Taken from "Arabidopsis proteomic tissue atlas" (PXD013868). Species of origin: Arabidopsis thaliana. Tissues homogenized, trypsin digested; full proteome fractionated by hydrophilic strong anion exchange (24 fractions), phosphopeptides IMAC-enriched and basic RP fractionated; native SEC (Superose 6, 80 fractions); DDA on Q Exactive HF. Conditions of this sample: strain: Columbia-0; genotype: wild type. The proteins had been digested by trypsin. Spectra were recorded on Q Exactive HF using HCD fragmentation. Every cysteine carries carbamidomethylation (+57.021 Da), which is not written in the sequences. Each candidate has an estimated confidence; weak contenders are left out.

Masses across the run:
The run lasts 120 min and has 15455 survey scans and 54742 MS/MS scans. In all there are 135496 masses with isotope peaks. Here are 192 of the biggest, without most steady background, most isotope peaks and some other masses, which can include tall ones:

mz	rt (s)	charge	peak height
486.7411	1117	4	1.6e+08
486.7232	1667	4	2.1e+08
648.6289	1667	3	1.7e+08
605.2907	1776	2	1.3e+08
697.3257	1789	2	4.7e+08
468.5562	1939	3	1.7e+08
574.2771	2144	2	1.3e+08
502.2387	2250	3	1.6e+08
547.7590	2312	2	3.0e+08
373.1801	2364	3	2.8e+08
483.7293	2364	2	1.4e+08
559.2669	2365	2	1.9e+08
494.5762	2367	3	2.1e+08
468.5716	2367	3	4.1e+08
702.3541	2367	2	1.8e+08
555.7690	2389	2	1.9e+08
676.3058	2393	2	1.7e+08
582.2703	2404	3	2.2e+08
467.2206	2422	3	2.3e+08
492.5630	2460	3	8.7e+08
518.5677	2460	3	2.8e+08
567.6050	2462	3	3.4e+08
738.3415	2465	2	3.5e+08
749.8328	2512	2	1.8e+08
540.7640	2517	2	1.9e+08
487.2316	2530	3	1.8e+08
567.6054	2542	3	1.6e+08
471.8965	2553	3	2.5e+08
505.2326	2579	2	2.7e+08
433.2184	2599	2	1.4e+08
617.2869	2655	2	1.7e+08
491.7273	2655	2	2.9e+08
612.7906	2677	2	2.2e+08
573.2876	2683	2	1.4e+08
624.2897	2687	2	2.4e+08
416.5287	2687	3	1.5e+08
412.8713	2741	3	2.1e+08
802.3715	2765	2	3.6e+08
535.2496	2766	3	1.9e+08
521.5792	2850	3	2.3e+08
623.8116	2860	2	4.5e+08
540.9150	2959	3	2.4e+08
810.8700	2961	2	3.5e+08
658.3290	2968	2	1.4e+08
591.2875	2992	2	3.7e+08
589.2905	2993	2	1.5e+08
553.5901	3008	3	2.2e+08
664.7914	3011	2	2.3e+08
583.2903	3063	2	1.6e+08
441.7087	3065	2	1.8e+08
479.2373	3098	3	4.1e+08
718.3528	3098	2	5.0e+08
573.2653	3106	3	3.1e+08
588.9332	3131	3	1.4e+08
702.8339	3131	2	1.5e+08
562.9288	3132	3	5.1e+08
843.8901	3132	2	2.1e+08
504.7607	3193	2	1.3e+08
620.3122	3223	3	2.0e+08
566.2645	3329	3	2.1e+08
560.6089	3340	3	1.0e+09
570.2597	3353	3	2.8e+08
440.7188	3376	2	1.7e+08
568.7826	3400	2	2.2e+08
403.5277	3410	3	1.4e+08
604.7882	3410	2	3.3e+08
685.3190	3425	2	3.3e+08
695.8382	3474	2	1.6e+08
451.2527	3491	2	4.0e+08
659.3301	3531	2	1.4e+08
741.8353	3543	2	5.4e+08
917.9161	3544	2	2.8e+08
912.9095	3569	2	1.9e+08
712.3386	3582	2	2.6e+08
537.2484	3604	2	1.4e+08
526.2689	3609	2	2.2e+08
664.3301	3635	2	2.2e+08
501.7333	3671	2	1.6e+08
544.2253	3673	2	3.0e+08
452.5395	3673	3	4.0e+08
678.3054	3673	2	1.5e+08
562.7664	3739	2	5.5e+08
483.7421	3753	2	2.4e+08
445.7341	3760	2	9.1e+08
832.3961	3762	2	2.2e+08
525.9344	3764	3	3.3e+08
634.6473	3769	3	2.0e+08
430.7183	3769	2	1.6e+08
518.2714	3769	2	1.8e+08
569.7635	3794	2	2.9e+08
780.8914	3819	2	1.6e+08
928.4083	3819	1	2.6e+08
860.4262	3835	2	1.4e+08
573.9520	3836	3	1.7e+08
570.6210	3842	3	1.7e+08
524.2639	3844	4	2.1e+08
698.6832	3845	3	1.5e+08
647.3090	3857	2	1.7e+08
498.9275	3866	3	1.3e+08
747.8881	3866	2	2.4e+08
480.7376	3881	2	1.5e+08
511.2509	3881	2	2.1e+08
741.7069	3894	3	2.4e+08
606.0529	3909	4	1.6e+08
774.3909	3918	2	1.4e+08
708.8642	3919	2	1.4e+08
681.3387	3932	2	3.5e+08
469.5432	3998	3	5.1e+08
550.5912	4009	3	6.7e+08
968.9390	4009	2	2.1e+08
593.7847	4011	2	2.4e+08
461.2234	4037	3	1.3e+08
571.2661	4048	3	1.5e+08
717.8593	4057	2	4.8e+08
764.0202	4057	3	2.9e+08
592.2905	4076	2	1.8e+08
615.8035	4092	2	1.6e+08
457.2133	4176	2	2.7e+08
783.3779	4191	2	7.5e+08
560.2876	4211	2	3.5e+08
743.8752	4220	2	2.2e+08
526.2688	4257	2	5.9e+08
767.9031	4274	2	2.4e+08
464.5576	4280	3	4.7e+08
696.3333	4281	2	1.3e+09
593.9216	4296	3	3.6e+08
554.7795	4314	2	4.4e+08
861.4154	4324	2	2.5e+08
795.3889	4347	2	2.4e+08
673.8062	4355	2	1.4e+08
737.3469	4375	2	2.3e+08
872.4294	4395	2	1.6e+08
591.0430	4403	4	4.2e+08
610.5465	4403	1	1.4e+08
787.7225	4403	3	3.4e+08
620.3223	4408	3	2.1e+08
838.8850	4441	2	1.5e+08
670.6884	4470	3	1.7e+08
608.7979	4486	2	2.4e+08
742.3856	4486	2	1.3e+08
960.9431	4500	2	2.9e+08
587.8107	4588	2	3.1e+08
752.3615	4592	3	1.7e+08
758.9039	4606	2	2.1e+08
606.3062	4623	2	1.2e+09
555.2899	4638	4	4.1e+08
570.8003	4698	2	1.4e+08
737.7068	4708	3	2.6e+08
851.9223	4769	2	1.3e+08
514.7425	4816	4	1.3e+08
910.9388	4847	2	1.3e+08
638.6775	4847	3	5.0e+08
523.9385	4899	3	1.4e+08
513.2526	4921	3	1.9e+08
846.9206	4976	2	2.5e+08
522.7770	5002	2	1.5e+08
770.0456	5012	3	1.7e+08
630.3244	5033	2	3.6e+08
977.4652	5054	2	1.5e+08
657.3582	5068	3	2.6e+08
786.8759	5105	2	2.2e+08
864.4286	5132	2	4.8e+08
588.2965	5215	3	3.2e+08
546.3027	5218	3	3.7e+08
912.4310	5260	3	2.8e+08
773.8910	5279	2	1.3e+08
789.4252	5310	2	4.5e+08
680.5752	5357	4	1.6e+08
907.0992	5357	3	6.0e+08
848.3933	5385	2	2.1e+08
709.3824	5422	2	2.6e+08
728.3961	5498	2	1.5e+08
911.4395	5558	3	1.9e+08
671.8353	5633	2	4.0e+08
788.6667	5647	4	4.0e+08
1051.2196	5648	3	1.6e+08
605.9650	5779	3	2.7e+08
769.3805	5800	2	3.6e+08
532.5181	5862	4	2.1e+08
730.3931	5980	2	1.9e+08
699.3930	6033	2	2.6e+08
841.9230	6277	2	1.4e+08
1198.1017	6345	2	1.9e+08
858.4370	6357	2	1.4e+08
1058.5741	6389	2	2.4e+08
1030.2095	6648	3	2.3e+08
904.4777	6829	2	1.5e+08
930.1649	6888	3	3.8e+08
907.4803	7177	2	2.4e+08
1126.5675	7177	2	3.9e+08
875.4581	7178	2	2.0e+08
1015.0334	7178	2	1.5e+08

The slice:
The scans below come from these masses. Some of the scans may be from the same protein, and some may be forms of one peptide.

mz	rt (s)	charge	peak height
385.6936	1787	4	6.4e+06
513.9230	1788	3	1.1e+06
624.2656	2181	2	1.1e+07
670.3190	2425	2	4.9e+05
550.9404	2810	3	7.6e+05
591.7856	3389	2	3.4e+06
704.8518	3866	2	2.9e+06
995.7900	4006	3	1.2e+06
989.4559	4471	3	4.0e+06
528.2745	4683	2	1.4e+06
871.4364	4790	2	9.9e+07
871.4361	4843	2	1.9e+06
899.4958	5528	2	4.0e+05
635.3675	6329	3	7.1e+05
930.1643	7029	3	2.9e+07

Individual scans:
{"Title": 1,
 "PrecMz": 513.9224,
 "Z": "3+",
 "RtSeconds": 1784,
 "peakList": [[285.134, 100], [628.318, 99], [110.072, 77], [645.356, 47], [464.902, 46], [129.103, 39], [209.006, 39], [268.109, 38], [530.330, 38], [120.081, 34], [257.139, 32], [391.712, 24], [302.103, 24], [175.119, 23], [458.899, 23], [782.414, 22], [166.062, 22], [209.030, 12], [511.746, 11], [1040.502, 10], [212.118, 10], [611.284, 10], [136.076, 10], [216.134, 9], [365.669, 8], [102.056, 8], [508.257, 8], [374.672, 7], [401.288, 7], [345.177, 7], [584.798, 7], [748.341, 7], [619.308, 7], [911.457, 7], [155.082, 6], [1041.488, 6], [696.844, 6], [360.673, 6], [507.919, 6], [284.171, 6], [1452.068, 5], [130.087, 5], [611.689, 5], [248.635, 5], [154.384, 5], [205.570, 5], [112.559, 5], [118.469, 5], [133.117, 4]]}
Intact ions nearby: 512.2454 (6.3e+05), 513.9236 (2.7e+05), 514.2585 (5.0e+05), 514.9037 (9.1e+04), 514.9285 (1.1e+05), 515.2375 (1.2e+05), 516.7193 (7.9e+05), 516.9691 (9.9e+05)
Ion assignments:
| m/z | ion |
|---|---|
| 175.119 | y1 |
| 401.288 | y3 |
| 530.330 | y4 |
| 645.356 | y5 |
| 782.414 | y6 |
| 391.712 | y6(2+) |
| 911.457 | y7 |
| 1040.502 | y8 |
| 584.798 | y9(2+) |
| 628.318 | y10(2+) |
| 696.844 | y11(2+) |
| 464.902 | y11(3+) |
| 285.134 | b2 |
| 511.746 | y8-H2O(2+) |
| 619.308 | y10-H2O(2+) |
| 257.139 | a2 |
| 507.919 | precursor-H2O(3+) |
| 216.134 | internal SK |
| 345.177 | internal SKE |
| 102.056 | imm. E |
| 110.072 | imm. H |
| 120.081 | imm. F |
| 508.257 | precursor-H2O(3+) isotope |
Top candidate: FHSKEEHDELLR (very strong, 99%)

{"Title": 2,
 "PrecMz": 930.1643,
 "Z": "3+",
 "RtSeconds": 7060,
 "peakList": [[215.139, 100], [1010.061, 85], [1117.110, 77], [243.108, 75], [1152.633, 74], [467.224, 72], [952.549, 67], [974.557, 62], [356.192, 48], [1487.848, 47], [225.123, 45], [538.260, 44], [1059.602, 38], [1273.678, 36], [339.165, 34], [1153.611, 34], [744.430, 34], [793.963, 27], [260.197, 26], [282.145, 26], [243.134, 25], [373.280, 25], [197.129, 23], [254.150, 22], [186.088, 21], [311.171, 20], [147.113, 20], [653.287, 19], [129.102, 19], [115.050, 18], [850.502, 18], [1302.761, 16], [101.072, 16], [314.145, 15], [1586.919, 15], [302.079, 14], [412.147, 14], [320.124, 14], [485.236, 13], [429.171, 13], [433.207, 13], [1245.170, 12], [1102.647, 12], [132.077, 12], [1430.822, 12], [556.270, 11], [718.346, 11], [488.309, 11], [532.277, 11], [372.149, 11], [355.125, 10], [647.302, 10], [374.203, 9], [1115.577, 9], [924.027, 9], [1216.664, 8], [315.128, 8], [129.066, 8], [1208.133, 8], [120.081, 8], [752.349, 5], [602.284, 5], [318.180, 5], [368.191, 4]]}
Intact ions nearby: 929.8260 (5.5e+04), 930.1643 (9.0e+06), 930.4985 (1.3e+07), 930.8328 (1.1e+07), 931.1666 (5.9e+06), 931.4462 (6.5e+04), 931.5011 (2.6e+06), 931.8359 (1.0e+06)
Ion assignments:
| m/z | ion |
|---|---|
| 147.113 | y1 |
| 260.197 | y2 |
| 373.280 | y3 |
| 488.309 | y4 |
| 974.557 | y8 |
| 1102.647 | y9 |
| 1302.761 | y11 |
| 1430.822 | y13 |
| 1487.848 | y14 |
| 744.430 | y14(2+) |
| 1586.919 | y15 |
| 793.963 | y15(2+) |
| 850.502 | y16(2+) |
| 924.027 | y17(2+) |
| 952.549 | y18(2+) |
| 1010.061 | y19(2+) |
| 1059.602 | y20(2+) |
| 1117.110 | y21(2+) |
| 1152.633 | y22(2+) |
| 1216.664 | y23(2+) |
| 1245.170 | y24(2+) |
| 1273.678 | y25(2+) |
| 243.134 | b2 |
| 485.236 | b5 |
| 556.270 | b6 |
| 129.102 | y1-H2O |
| 1208.133 | y23-NH3(2+) |
| 225.123 | b2-H2O |
| 282.145 | b3-H2O |
| 339.165 | b4-H2O |
| 467.224 | b5-H2O |
| 538.260 | b6-H2O |
| 653.287 | b7-H2O |
| 752.349 | b8-H2O |
| 215.139 | a2 |
| 115.050 | internal GG |
| 129.066 | internal GA |
| 186.088 | internal GQ |
| 243.108 | internal GGQ |
| 314.145 | internal GGQA |
| 315.128 | internal QAD |
| 318.180 | internal GFL |
| 320.124 | internal DGF |
| 356.192 | internal LGGQ |
| 372.149 | internal GQAD |
| 433.207 | internal DGFL |
| 602.284 | internal PEFID |
| 101.072 | imm. Q |
| 120.081 | imm. F |
Top candidate: ELGGQADVDGFLVGGASLKPEFIDIIK (very strong, 99%)

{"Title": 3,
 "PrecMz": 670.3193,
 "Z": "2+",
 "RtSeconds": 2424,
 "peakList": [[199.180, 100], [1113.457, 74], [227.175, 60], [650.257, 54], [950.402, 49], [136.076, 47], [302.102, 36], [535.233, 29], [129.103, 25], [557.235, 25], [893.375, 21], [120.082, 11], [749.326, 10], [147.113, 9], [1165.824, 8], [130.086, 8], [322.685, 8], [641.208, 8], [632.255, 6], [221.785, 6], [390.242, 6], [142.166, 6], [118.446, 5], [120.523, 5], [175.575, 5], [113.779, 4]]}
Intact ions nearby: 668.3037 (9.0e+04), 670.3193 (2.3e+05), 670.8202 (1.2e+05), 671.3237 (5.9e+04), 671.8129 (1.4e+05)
Ion assignments:
| m/z | ion |
|---|---|
| 147.113 | y1 |
| 535.233 | y5 |
| 650.257 | y6 |
| 749.326 | y7 |
| 893.375 | y9 |
| 950.402 | y10 |
| 1113.457 | y11 |
| 557.235 | y11(2+) |
| 227.175 | b2 |
| 390.242 | b3 |
| 129.103 | y1-H2O |
| 130.086 | y1-NH3 |
| 199.180 | a2 |
| 136.076 | imm. Y |
Top candidate: IIYGGSVN[+0.9840]GGNCK (very strong, 99%)

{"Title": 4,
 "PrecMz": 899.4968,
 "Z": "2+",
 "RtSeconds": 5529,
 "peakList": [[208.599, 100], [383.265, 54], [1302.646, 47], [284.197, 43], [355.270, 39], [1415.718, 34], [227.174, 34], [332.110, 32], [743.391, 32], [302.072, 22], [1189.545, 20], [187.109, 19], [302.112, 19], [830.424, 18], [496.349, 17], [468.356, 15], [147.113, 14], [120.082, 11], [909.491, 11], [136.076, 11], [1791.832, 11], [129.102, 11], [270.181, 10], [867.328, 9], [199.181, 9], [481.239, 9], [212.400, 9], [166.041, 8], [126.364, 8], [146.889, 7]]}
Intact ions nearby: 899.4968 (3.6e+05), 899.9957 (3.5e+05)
Ion assignments:
| m/z | ion |
|---|---|
| 147.113 | y1 |
| 743.391 | y6 |
| 830.424 | y7 |
| 1302.646 | y11 |
| 1415.718 | y12 |
| 227.174 | b2 |
| 284.197 | b3 |
| 383.265 | b4 |
| 496.349 | b5 |
| 129.102 | y1-H2O |
| 199.181 | a2 |
| 355.270 | a4 |
| 468.356 | a5 |
| 270.181 | internal LGV |
Top candidate: LLGVILEETSPEELQK (very strong, 99%)

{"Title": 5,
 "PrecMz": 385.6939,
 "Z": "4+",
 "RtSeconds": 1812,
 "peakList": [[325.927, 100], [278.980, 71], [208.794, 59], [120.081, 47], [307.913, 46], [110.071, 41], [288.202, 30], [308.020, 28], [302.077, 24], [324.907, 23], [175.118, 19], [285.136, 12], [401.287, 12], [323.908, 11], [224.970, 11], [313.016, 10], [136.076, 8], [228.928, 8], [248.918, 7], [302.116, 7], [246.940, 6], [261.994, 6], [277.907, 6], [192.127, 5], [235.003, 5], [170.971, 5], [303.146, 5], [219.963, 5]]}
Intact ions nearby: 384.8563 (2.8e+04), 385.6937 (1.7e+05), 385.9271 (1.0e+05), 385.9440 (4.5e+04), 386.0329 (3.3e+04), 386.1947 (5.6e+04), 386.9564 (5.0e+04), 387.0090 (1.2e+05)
The same neutral mass as scan 1, at another charge and at about the same time. Recurring here: that scan's b2, y1 and y3.
Ion assignments:
| m/z | ion |
|---|---|
| 175.118 | y1 |
| 288.202 | y2 |
| 401.287 | y3 |
| 285.136 | b2 |
| 110.071 | imm. H |
| 120.081 | imm. F |
Top candidate: FHSKEEHDELLR (strong, 90%)

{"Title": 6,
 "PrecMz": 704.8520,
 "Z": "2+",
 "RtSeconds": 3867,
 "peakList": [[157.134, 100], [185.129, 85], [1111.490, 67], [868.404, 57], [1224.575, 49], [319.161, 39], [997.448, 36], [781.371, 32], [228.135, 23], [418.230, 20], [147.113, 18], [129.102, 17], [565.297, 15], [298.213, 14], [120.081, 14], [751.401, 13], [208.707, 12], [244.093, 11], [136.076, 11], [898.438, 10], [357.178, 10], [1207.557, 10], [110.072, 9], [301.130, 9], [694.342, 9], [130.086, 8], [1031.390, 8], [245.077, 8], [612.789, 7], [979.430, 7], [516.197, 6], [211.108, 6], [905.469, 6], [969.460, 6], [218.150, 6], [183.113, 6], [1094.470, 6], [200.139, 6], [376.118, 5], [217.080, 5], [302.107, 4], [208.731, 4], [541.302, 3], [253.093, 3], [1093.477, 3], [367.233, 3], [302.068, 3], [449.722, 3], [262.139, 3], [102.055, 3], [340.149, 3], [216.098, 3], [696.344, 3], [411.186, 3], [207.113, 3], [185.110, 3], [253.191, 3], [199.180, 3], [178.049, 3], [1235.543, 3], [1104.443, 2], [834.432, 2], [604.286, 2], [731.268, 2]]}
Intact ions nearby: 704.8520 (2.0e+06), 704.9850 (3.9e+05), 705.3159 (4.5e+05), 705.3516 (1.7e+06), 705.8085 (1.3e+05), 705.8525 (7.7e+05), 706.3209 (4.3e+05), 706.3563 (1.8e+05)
Ion assignments:
| m/z | ion |
|---|---|
| 147.113 | y1 |
| 262.139 | y2 |
| 319.161 | y3 |
| 418.230 | y4 |
| 565.297 | y5 |
| 694.342 | y6 |
| 781.371 | y7 |
| 868.404 | y8 |
| 997.448 | y9 |
| 1111.490 | y10 |
| 1224.575 | y11 |
| 612.789 | y11(2+) |
| 185.129 | b2 |
| 298.213 | b3 |
| 541.302 | b5 |
| 129.102 | y1-H2O |
| 130.086 | y1-NH3 |
| 979.430 | y9-H2O |
| 1093.477 | y10-H2O |
| 1094.470 | y10-NH3 |
| 1207.557 | y11-NH3 |
| 157.134 | a2 |
| 696.344 | precursor-NH3(2+) |
| 200.139 | internal LN-CO |
| 216.098 | internal NE-CO |
| 217.080 | internal ES |
| 228.135 | internal LN |
| 244.093 | internal NE |
| 357.178 | internal LNE |
| 102.055 | imm. E |
| 120.081 | imm. F |
Top candidate: AILNESSEFVGDK (very strong, 99%)

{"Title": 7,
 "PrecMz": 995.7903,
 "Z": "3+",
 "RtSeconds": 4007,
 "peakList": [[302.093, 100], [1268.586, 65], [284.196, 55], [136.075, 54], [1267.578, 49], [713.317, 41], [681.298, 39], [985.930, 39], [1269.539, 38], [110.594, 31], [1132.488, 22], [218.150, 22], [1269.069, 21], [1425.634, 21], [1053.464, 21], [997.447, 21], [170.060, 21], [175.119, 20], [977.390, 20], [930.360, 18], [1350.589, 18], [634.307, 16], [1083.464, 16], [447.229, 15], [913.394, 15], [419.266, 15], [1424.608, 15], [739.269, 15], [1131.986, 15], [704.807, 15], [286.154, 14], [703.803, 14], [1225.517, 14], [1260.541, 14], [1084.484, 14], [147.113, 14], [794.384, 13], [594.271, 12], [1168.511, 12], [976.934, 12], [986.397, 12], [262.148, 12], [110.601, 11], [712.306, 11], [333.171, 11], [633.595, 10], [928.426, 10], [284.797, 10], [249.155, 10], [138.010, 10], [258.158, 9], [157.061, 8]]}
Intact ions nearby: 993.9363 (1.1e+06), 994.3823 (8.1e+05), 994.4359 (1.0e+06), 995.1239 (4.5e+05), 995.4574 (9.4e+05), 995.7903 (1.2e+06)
Ion assignments:
| m/z | ion |
|---|---|
| 147.113 | y1 |
| 218.150 | y2 |
| 333.171 | y3 |
| 913.394 | y8 |
| 1267.578 | y12 |
| 634.307 | y12(2+) |
| 1131.986 | y21(2+) |
| 284.196 | b3 |
| 136.075 | imm. Y |
| 1132.488 | y21(2+) isotope |
| 1268.586 | y12 isotope |
Top candidate: LGIYSDAGTLTCSQTM[+15.9949]PGSLGHEEQDAK isolated at M+3 (weak, 60%) or LGIYSDAGTLTCSQ[+0.9840]TM[+15.9949]PGSLGHEEQDAK isolated at M+2 (very weak, 30%)
A deamidated peptide is hard to tell from a heavier isotope of the unmodified one.

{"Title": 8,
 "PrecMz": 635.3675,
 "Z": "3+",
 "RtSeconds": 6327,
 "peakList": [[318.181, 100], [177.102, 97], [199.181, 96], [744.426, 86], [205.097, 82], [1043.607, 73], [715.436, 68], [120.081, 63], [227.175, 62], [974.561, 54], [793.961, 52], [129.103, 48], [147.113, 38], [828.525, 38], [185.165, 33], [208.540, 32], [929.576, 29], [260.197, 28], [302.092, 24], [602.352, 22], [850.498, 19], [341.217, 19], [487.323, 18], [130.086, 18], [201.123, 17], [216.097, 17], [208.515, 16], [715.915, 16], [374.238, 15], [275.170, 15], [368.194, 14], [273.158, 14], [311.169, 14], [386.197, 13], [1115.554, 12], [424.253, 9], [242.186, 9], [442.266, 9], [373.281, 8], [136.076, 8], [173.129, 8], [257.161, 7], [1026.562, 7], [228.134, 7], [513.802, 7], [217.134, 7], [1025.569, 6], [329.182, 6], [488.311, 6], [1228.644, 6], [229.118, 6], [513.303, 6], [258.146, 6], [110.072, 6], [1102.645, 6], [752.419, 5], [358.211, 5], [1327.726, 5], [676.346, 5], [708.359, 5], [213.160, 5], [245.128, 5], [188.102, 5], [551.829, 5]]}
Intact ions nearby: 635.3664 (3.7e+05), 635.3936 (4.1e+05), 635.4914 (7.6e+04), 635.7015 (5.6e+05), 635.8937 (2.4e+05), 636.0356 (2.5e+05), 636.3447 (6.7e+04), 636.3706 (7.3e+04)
Against scan 2, this peptide measures about 884.39 Da lighter. Recurring here: that scan's y2, y3, y4, y8, y9, y14(2+), y15(2+) and y16(2+).
Ion assignments:
| m/z | ion |
|---|---|
| 147.113 | y1 |
| 260.197 | y2 |
| 373.281 | y3 |
| 488.311 | y4 |
| 974.561 | y8 |
| 1102.645 | y9 |
| 551.829 | y9(2+) |
| 715.915 | y13(2+) |
| 744.426 | y14(2+) |
| 793.961 | y15(2+) |
| 850.498 | y16(2+) |
| 205.097 | b2 |
| 318.181 | b3 |
| 129.103 | y1-H2O |
| 130.086 | y1-NH3 |
| 242.186 | y2-H2O |
| 177.102 | a2 |
| 173.129 | internal SL-CO |
| 185.165 | internal LV-CO |
| 199.181 | internal II-CO |
| 201.123 | internal SL |
| 213.160 | internal LV |
| 216.097 | internal GAS |
| 227.175 | internal II |
| 229.118 | internal ID |
| 329.182 | internal GASL |
| 120.081 | imm. F |
Top candidate: GFLVGGASLKPEFIDIIK (very strong, 99%)

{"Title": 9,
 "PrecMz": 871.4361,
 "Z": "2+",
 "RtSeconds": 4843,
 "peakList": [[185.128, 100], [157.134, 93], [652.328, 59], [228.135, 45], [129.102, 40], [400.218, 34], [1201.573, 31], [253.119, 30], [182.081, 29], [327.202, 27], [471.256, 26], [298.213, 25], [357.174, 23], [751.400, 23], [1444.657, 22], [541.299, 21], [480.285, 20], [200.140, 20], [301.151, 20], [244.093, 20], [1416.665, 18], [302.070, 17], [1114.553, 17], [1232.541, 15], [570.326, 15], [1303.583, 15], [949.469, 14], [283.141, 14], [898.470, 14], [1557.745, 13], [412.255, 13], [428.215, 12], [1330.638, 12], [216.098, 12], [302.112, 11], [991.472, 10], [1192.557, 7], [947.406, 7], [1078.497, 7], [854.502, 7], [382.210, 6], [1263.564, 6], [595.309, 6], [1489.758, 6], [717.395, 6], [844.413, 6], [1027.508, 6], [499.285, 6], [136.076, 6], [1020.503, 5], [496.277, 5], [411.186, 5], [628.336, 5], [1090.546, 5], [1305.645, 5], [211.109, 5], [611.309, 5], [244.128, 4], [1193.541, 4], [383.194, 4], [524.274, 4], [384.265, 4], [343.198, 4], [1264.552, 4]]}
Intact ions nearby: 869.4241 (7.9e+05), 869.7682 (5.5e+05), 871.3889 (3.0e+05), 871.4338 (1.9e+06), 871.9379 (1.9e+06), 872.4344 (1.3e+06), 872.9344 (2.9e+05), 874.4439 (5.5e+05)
Against scan 6, this peptide measures about 333.17 Da heavier. Shared peaks include scan 6's b2, b3 and b5. Shifted by that mass: that scan's y1 to 480.285 (y4 here), y2 to 595.309 (y5 here), y3 to 652.328 (y6 here), y4 to 751.400 (y7 here), y5 to 898.470 (y8 here).
Ion assignments:
| m/z | ion |
|---|---|
| 182.081 | y1 |
| 253.119 | y2 |
| 480.285 | y4 |
| 595.309 | y5 |
| 652.328 | y6 |
| 751.400 | y7 |
| 898.470 | y8 |
| 1027.508 | y9 |
| 1114.553 | y10 |
| 1201.573 | y11 |
| 1330.638 | y12 |
| 1444.657 | y13 |
| 1557.745 | y14 |
| 185.128 | b2 |
| 298.213 | b3 |
| 412.255 | b4 |
| 541.299 | b5 |
| 628.336 | b6 |
| 844.413 | b8 |
| 991.472 | b9 |
| 1090.546 | b10 |
| 1489.758 | b14 |
| 524.274 | b5-NH3 |
| 611.309 | b6-NH3 |
| 157.134 | a2 |
| 200.140 | internal LN-CO |
| 216.098 | internal NE-CO |
| 228.135 | internal LN |
| 244.093 | internal NE |
| 244.128 | internal DK |
| 301.151 | internal GDK |
| 343.198 | internal DKV |
| 357.174 | internal LNE |
| 400.218 | internal VGDK |
| 136.076 | imm. Y |
Top candidate: AILNESSEFVGDKVAY (very strong, 99%)

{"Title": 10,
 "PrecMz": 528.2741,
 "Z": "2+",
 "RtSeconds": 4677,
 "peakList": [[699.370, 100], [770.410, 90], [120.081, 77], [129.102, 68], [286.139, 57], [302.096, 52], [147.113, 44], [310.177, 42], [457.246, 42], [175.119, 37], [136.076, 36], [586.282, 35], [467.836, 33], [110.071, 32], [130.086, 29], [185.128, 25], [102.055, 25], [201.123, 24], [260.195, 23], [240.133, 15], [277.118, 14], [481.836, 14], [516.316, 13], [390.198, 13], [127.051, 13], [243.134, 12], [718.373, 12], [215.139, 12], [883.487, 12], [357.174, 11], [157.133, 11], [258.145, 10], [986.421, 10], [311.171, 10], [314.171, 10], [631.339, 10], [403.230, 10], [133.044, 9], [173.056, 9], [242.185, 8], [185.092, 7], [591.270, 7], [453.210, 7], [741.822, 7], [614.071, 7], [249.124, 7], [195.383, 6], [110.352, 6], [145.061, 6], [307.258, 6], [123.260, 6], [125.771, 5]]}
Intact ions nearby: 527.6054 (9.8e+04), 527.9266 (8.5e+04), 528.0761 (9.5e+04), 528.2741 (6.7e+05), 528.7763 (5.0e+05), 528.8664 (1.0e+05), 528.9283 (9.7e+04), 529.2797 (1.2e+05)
Ion assignments:
| m/z | ion |
|---|---|
| 147.113 | y1 |
| 310.177 | y2 |
| 457.246 | y3 |
| 586.282 | y4 |
| 699.370 | y5 |
| 770.410 | y6 |
| 883.487 | y7 |
| 173.056 | b2 |
| 286.139 | b3 |
| 357.174 | b4 |
| 129.102 | y1-H2O |
| 130.086 | y1-NH3 |
| 145.061 | a2 |
| 258.145 | a3 |
| 157.133 | internal LA-CO |
| 185.128 | internal LA |
| 215.139 | internal LE-CO |
| 243.134 | internal LE |
| 249.124 | internal EF-CO |
| 277.118 | internal EF |
| 314.171 | internal ALE |
| 102.055 | imm. E |
| 120.081 | imm. F |
| 136.076 | imm. Y |
Top candidate: GDLALEFYK (very strong, 99%)

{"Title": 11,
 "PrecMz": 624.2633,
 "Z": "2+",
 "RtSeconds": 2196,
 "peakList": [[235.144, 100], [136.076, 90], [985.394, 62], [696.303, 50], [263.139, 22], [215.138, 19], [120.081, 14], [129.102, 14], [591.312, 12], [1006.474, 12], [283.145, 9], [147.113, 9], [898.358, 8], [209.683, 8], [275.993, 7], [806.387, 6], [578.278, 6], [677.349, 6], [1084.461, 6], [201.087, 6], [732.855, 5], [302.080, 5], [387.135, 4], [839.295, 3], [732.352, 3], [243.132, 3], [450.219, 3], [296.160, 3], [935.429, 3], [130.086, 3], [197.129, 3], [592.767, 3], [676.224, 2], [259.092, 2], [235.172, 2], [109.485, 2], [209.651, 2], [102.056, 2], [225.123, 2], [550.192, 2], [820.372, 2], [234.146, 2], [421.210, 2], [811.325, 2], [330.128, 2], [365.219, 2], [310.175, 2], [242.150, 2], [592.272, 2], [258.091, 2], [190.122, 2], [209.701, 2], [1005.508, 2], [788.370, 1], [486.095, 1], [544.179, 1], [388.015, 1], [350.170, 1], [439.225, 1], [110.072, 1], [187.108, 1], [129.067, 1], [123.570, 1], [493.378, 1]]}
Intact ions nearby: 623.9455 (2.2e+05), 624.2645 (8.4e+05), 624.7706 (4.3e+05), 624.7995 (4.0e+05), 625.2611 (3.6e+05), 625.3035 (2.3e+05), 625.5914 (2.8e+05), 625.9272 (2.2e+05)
Ion assignments:
| m/z | ion |
|---|---|
| 147.113 | y1 |
| 310.175 | y2 |
| 439.225 | y3 |
| 696.303 | y5 |
| 811.325 | y6 |
| 898.358 | y7 |
| 985.394 | y8 |
| 1084.461 | y9 |
| 263.139 | b2 |
| 350.170 | b3 |
| 129.102 | y1-H2O |
| 130.086 | y1-NH3 |
| 421.210 | y3-H2O |
| 235.144 | a2 |
| 187.108 | internal VS |
| 258.091 | internal PC |
| 387.135 | internal PCE |
| 102.056 | imm. E |
| 136.076 | imm. Y |
Top candidate: YVSSDPCEYK (very strong, 99%)
Likely interfering peptide: EIAEEVQSESK, 2+, precursor 624.80. Ions: y2 234.146, b2 243.132, y4 450.219, y5 578.278, y6 677.349, y7 806.387, y8 935.429, y9 1006.474

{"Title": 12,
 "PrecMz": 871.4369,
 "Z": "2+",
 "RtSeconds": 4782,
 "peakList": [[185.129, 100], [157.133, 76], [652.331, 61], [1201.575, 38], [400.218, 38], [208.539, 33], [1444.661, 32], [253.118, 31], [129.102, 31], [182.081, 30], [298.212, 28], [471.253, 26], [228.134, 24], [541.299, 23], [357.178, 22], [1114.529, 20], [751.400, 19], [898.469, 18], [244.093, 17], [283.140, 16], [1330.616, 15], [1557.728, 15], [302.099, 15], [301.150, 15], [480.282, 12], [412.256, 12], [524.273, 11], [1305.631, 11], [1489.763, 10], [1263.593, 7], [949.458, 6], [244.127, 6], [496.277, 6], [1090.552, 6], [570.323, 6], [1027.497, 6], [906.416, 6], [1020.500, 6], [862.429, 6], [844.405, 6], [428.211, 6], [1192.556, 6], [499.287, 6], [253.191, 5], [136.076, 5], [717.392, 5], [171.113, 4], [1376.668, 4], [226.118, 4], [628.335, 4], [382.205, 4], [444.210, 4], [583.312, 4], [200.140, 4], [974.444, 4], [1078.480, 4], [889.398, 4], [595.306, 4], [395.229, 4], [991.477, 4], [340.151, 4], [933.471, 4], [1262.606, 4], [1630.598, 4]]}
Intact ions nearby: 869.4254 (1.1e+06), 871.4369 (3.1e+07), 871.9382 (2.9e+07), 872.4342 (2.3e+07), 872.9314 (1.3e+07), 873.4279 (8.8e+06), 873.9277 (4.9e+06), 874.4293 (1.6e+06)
The same precursor as scan 9. Recurring here: that scan's y4, y5, y6, y7, y8, y11, y12 and y13.
Ion assignments:
| m/z | ion |
|---|---|
| 182.081 | y1 |
| 253.118 | y2 |
| 480.282 | y4 |
| 595.306 | y5 |
| 652.331 | y6 |
| 751.400 | y7 |
| 898.469 | y8 |
| 1201.575 | y11 |
| 1330.616 | y12 |
| 1444.661 | y13 |
| 185.129 | b2 |
| 298.212 | b3 |
| 412.256 | b4 |
| 541.299 | b5 |
| 628.335 | b6 |
| 844.405 | b8 |
| 991.477 | b9 |
| 1090.552 | b10 |
| 1489.763 | b14 |
| 395.229 | b4-NH3 |
| 524.273 | b5-NH3 |
| 974.444 | b9-NH3 |
| 157.133 | a2 |
| 862.429 | precursor-H2O(2+) |
| 171.113 | internal VA |
| 200.140 | internal LN-CO |
| 228.134 | internal LN |
| 244.093 | internal NE |
| 301.150 | internal GDK |
| 357.178 | internal LNE |
| 400.218 | internal VGDK |
| 444.210 | internal LNES |
| 136.076 | imm. Y |
Top candidate: AILNESSEFVGDKVAY (very strong, 99%)

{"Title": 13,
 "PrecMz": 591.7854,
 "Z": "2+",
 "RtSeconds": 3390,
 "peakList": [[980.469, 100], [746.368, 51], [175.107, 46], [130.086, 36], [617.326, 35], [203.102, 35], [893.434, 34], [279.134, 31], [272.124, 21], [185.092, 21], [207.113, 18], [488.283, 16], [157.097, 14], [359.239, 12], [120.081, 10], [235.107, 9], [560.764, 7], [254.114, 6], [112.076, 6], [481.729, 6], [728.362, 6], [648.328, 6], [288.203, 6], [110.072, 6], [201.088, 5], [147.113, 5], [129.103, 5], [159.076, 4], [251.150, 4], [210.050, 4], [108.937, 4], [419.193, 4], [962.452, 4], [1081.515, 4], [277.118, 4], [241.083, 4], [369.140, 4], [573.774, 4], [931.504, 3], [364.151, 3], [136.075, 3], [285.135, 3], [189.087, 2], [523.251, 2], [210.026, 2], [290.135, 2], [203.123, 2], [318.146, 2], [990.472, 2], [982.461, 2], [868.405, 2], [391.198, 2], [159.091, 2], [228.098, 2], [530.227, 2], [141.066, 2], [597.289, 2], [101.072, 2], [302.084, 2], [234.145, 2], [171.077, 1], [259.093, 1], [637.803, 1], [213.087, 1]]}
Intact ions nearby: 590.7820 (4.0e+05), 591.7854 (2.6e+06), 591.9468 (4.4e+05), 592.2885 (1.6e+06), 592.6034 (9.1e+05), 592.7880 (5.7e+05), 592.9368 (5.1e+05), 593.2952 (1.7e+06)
Ion assignments:
| m/z | ion |
|---|---|
| 288.203 | y2 |
| 359.239 | y3 |
| 488.283 | y4 |
| 617.326 | y5 |
| 746.368 | y6 |
| 893.434 | y7 |
| 980.469 | y8 |
| 1081.515 | y9 |
| 203.102 | b2 |
| 290.135 | b3 |
| 728.362 | y6-H2O |
| 962.452 | y8-H2O |
| 481.729 | y8-H2O(2+) |
| 185.092 | b2-H2O |
| 272.124 | b3-H2O |
| 419.193 | b4-H2O |
| 175.107 | a2 |
| 171.077 | internal TS-H2O |
| 189.087 | internal TS |
| 201.088 | internal EA |
| 207.113 | internal SF-CO |
| 235.107 | internal SF |
| 241.083 | internal EE-H2O |
| 259.093 | internal EE |
| 277.118 | internal FE |
| 364.151 | internal SFE |
| 120.081 | imm. F |
Top candidate: TTSFEEEALR (very strong, 99%)

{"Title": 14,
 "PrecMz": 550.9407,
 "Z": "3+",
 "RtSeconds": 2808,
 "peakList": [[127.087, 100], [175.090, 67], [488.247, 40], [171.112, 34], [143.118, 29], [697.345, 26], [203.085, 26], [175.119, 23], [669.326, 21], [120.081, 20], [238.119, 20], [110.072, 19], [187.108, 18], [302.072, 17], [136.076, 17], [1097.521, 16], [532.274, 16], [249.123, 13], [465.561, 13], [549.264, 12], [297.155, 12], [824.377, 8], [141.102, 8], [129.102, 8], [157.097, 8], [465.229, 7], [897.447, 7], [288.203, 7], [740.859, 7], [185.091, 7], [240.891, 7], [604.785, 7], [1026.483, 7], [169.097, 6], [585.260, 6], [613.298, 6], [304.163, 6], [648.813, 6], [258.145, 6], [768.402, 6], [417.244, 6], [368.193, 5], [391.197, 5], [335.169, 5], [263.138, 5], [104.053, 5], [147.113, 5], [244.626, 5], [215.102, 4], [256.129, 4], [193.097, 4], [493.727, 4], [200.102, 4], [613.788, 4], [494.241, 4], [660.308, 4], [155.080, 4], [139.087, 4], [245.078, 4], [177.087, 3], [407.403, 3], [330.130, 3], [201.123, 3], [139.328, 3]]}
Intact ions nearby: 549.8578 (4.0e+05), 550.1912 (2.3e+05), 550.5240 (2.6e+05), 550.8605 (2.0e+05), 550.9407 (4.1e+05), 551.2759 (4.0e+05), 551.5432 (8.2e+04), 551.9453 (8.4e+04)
Ion assignments:
| m/z | ion |
|---|---|
| 175.119 | y1 |
| 288.203 | y2 |
| 417.244 | y3 |
| 532.274 | y4 |
| 669.326 | y5 |
| 335.169 | y5(2+) |
| 768.402 | y6 |
| 897.447 | y7 |
| 1026.483 | y8 |
| 1097.521 | y9 |
| 549.264 | y9(2+) |
| 613.298 | y10(2+) |
| 648.813 | y11(2+) |
| 697.345 | y12(2+) |
| 465.229 | y12(3+) |
| 740.859 | y13(2+) |
| 494.241 | y13(3+) |
| 171.112 | b2 |
| 258.145 | b3 |
| 604.785 | y10-NH3(2+) |
| 143.118 | a2 |
| 238.119 | internal ASP-H2O |
| 256.129 | internal ASP |
| 297.155 | internal PAQ |
| 330.130 | internal AQ[+0.9840]E |
| 368.193 | internal PAQA |
| 110.072 | imm. H |
Top candidate: VASPAQAQ[+0.9840]EVHDELR (very strong, 99%)

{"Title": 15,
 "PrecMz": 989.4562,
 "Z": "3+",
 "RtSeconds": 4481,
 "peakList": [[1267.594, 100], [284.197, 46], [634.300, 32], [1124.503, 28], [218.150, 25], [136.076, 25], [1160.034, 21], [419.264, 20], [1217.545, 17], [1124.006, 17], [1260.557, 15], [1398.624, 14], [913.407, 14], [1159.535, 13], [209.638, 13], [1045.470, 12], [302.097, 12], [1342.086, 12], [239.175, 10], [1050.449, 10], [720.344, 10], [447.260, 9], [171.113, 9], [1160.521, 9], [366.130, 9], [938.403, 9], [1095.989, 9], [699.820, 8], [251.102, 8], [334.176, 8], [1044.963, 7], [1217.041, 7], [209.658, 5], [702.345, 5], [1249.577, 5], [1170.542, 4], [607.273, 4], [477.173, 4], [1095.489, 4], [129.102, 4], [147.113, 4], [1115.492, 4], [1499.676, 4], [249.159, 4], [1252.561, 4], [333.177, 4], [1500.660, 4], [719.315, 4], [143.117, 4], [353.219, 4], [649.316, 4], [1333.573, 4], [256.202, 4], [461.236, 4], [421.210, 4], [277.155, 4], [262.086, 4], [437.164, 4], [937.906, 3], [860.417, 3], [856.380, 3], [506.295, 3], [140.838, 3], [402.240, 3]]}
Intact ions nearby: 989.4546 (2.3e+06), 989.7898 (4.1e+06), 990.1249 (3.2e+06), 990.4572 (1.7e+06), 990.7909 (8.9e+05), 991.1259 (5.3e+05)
Ion assignments:
| m/z | ion |
|---|---|
| 147.113 | y1 |
| 218.150 | y2 |
| 333.177 | y3 |
| 461.236 | y4 |
| 719.315 | y6 |
| 856.380 | y7 |
| 913.407 | y8 |
| 1170.542 | y11 |
| 1267.594 | y12 |
| 634.300 | y12(2+) |
| 1398.624 | y13 |
| 699.820 | y13(2+) |
| 1499.676 | y14 |
| 937.906 | y17(2+) |
| 1044.963 | y19(2+) |
| 1095.489 | y20(2+) |
| 1124.006 | y21(2+) |
| 1159.535 | y22(2+) |
| 1217.041 | y23(2+) |
| 1260.557 | y24(2+) |
| 1342.086 | y25(2+) |
| 171.113 | b2 |
| 284.197 | b3 |
| 447.260 | b4 |
| 649.316 | b6 |
| 129.102 | y1-H2O |
| 1249.577 | y12-H2O |
| 1115.492 | y21-NH3(2+) |
| 1333.573 | y25-NH3(2+) |
| 702.345 | b7-H2O |
| 860.417 | b9-H2O |
| 143.117 | a2 |
| 256.202 | a3 |
| 419.264 | a4 |
| 249.159 | internal IY-CO |
| 251.102 | internal YS |
| 262.086 | internal TC |
| 277.155 | internal IY |
| 334.176 | internal GIY |
| 366.130 | internal YSD |
| 421.210 | internal GIYS |
| 437.164 | internal YSDA |
| 477.173 | internal TCSQ |
| 136.076 | imm. Y |
| 1045.470 | y19(2+) isotope |
| 1095.989 | y20(2+) isotope |
| 1124.503 | y21(2+) isotope |
| 1160.034 | y22(2+) isotope |
| 1217.545 | y23(2+) isotope |
Top candidate: LGIYSDAGTLTCSQTMPGSLGHEEQDAK (very strong, 99%)

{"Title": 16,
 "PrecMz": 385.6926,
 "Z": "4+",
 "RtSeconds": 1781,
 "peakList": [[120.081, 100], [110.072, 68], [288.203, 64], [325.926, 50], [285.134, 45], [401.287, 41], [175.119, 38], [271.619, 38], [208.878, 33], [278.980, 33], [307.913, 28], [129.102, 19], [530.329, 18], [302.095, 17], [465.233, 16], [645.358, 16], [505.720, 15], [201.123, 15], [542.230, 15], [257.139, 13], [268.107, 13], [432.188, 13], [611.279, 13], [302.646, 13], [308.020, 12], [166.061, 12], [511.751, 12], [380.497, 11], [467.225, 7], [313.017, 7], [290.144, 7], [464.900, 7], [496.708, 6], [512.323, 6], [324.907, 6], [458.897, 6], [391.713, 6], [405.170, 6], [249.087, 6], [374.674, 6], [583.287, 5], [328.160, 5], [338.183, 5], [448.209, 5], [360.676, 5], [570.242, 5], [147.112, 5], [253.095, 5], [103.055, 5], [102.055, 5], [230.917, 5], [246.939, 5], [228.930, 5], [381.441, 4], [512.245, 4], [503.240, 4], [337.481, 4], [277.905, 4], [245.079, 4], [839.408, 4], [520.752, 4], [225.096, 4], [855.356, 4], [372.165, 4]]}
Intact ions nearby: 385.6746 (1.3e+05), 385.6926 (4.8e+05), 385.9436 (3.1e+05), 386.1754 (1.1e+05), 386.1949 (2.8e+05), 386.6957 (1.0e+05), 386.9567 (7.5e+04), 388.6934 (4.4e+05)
Same neutral mass as scan 1, at another charge and at about the same time. Recurring here: that scan's b2, y1, y3, y4, y5, y6(2+) and y11(3+).
Ion assignments:
| m/z | ion |
|---|---|
| 175.119 | y1 |
| 288.203 | y2 |
| 401.287 | y3 |
| 530.329 | y4 |
| 645.358 | y5 |
| 391.713 | y6(2+) |
| 520.752 | y8(2+) |
| 464.900 | y11(3+) |
| 285.134 | b2 |
| 372.165 | b3 |
| 448.209 | b7(2+) |
| 505.720 | b8(2+) |
| 337.481 | b8(3+) |
| 570.242 | b9(2+) |
| 380.497 | b9(3+) |
| 512.323 | y4-H2O |
| 511.751 | y8-H2O(2+) |
| 512.245 | y8-NH3(2+) |
| 496.708 | b8-H2O(2+) |
| 257.139 | a2 |
| 381.441 | precursor-NH3(4+) |
| 225.096 | internal HS |
| 245.079 | internal DE |
| 253.095 | internal HD |
| 102.055 | imm. E |
| 110.072 | imm. H |
| 120.081 | imm. F |
Top candidate: FHSKEEHDELLR (very strong, 99%)

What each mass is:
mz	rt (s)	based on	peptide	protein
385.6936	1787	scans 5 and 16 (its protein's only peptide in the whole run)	FHSKEEHDELLR	ADA2B (rests on one peptide)
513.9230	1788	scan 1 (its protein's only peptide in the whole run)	FHSKEEHDELLR	ADA2B (rests on one peptide)
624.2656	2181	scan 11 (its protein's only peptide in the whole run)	YVSSDPCEYK	RGTA1 (rests on one peptide)
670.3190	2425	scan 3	IIYGGSVN[+0.9840]GGNCK	CTIMC
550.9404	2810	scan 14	VASPAQAQ[+0.9840]EVHDELR	CTIMC
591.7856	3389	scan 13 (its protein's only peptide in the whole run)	TTSFEEEALR	CSU1 (rests on one peptide)
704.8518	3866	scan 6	AILNESSEFVGDK	CTIMC
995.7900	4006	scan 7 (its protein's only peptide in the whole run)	LGIYSDAGTLTCSQTM[+15.9949]PGSLGHEEQDAK isolated at M+3 (uncertain)	AGAL2 (rests on one peptide)
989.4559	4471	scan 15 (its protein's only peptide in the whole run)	LGIYSDAGTLTCSQTMPGSLGHEEQDAK	AGAL2 (rests on one peptide)
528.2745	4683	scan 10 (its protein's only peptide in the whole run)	GDLALEFYK	At5g06400 (rests on one peptide)
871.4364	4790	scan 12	AILNESSEFVGDKVAY	CTIMC
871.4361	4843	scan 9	AILNESSEFVGDKVAY	CTIMC
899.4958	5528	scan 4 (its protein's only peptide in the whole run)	LLGVILEETSPEELQK	PEX22 (rests on one peptide)
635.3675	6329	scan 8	GFLVGGASLKPEFIDIIK	CTIMC
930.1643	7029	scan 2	ELGGQADVDGFLVGGASLKPEFIDIIK	CTIMC

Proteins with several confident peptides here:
- Scans 2, 3, 6, 8, 9, 12 and 14: 6 peptides of Triosephosphate isomerase, cytosolic (CTIMC, P48491). These scans cover residues 101-116, 176-190 and 207-246 of its 254 residues.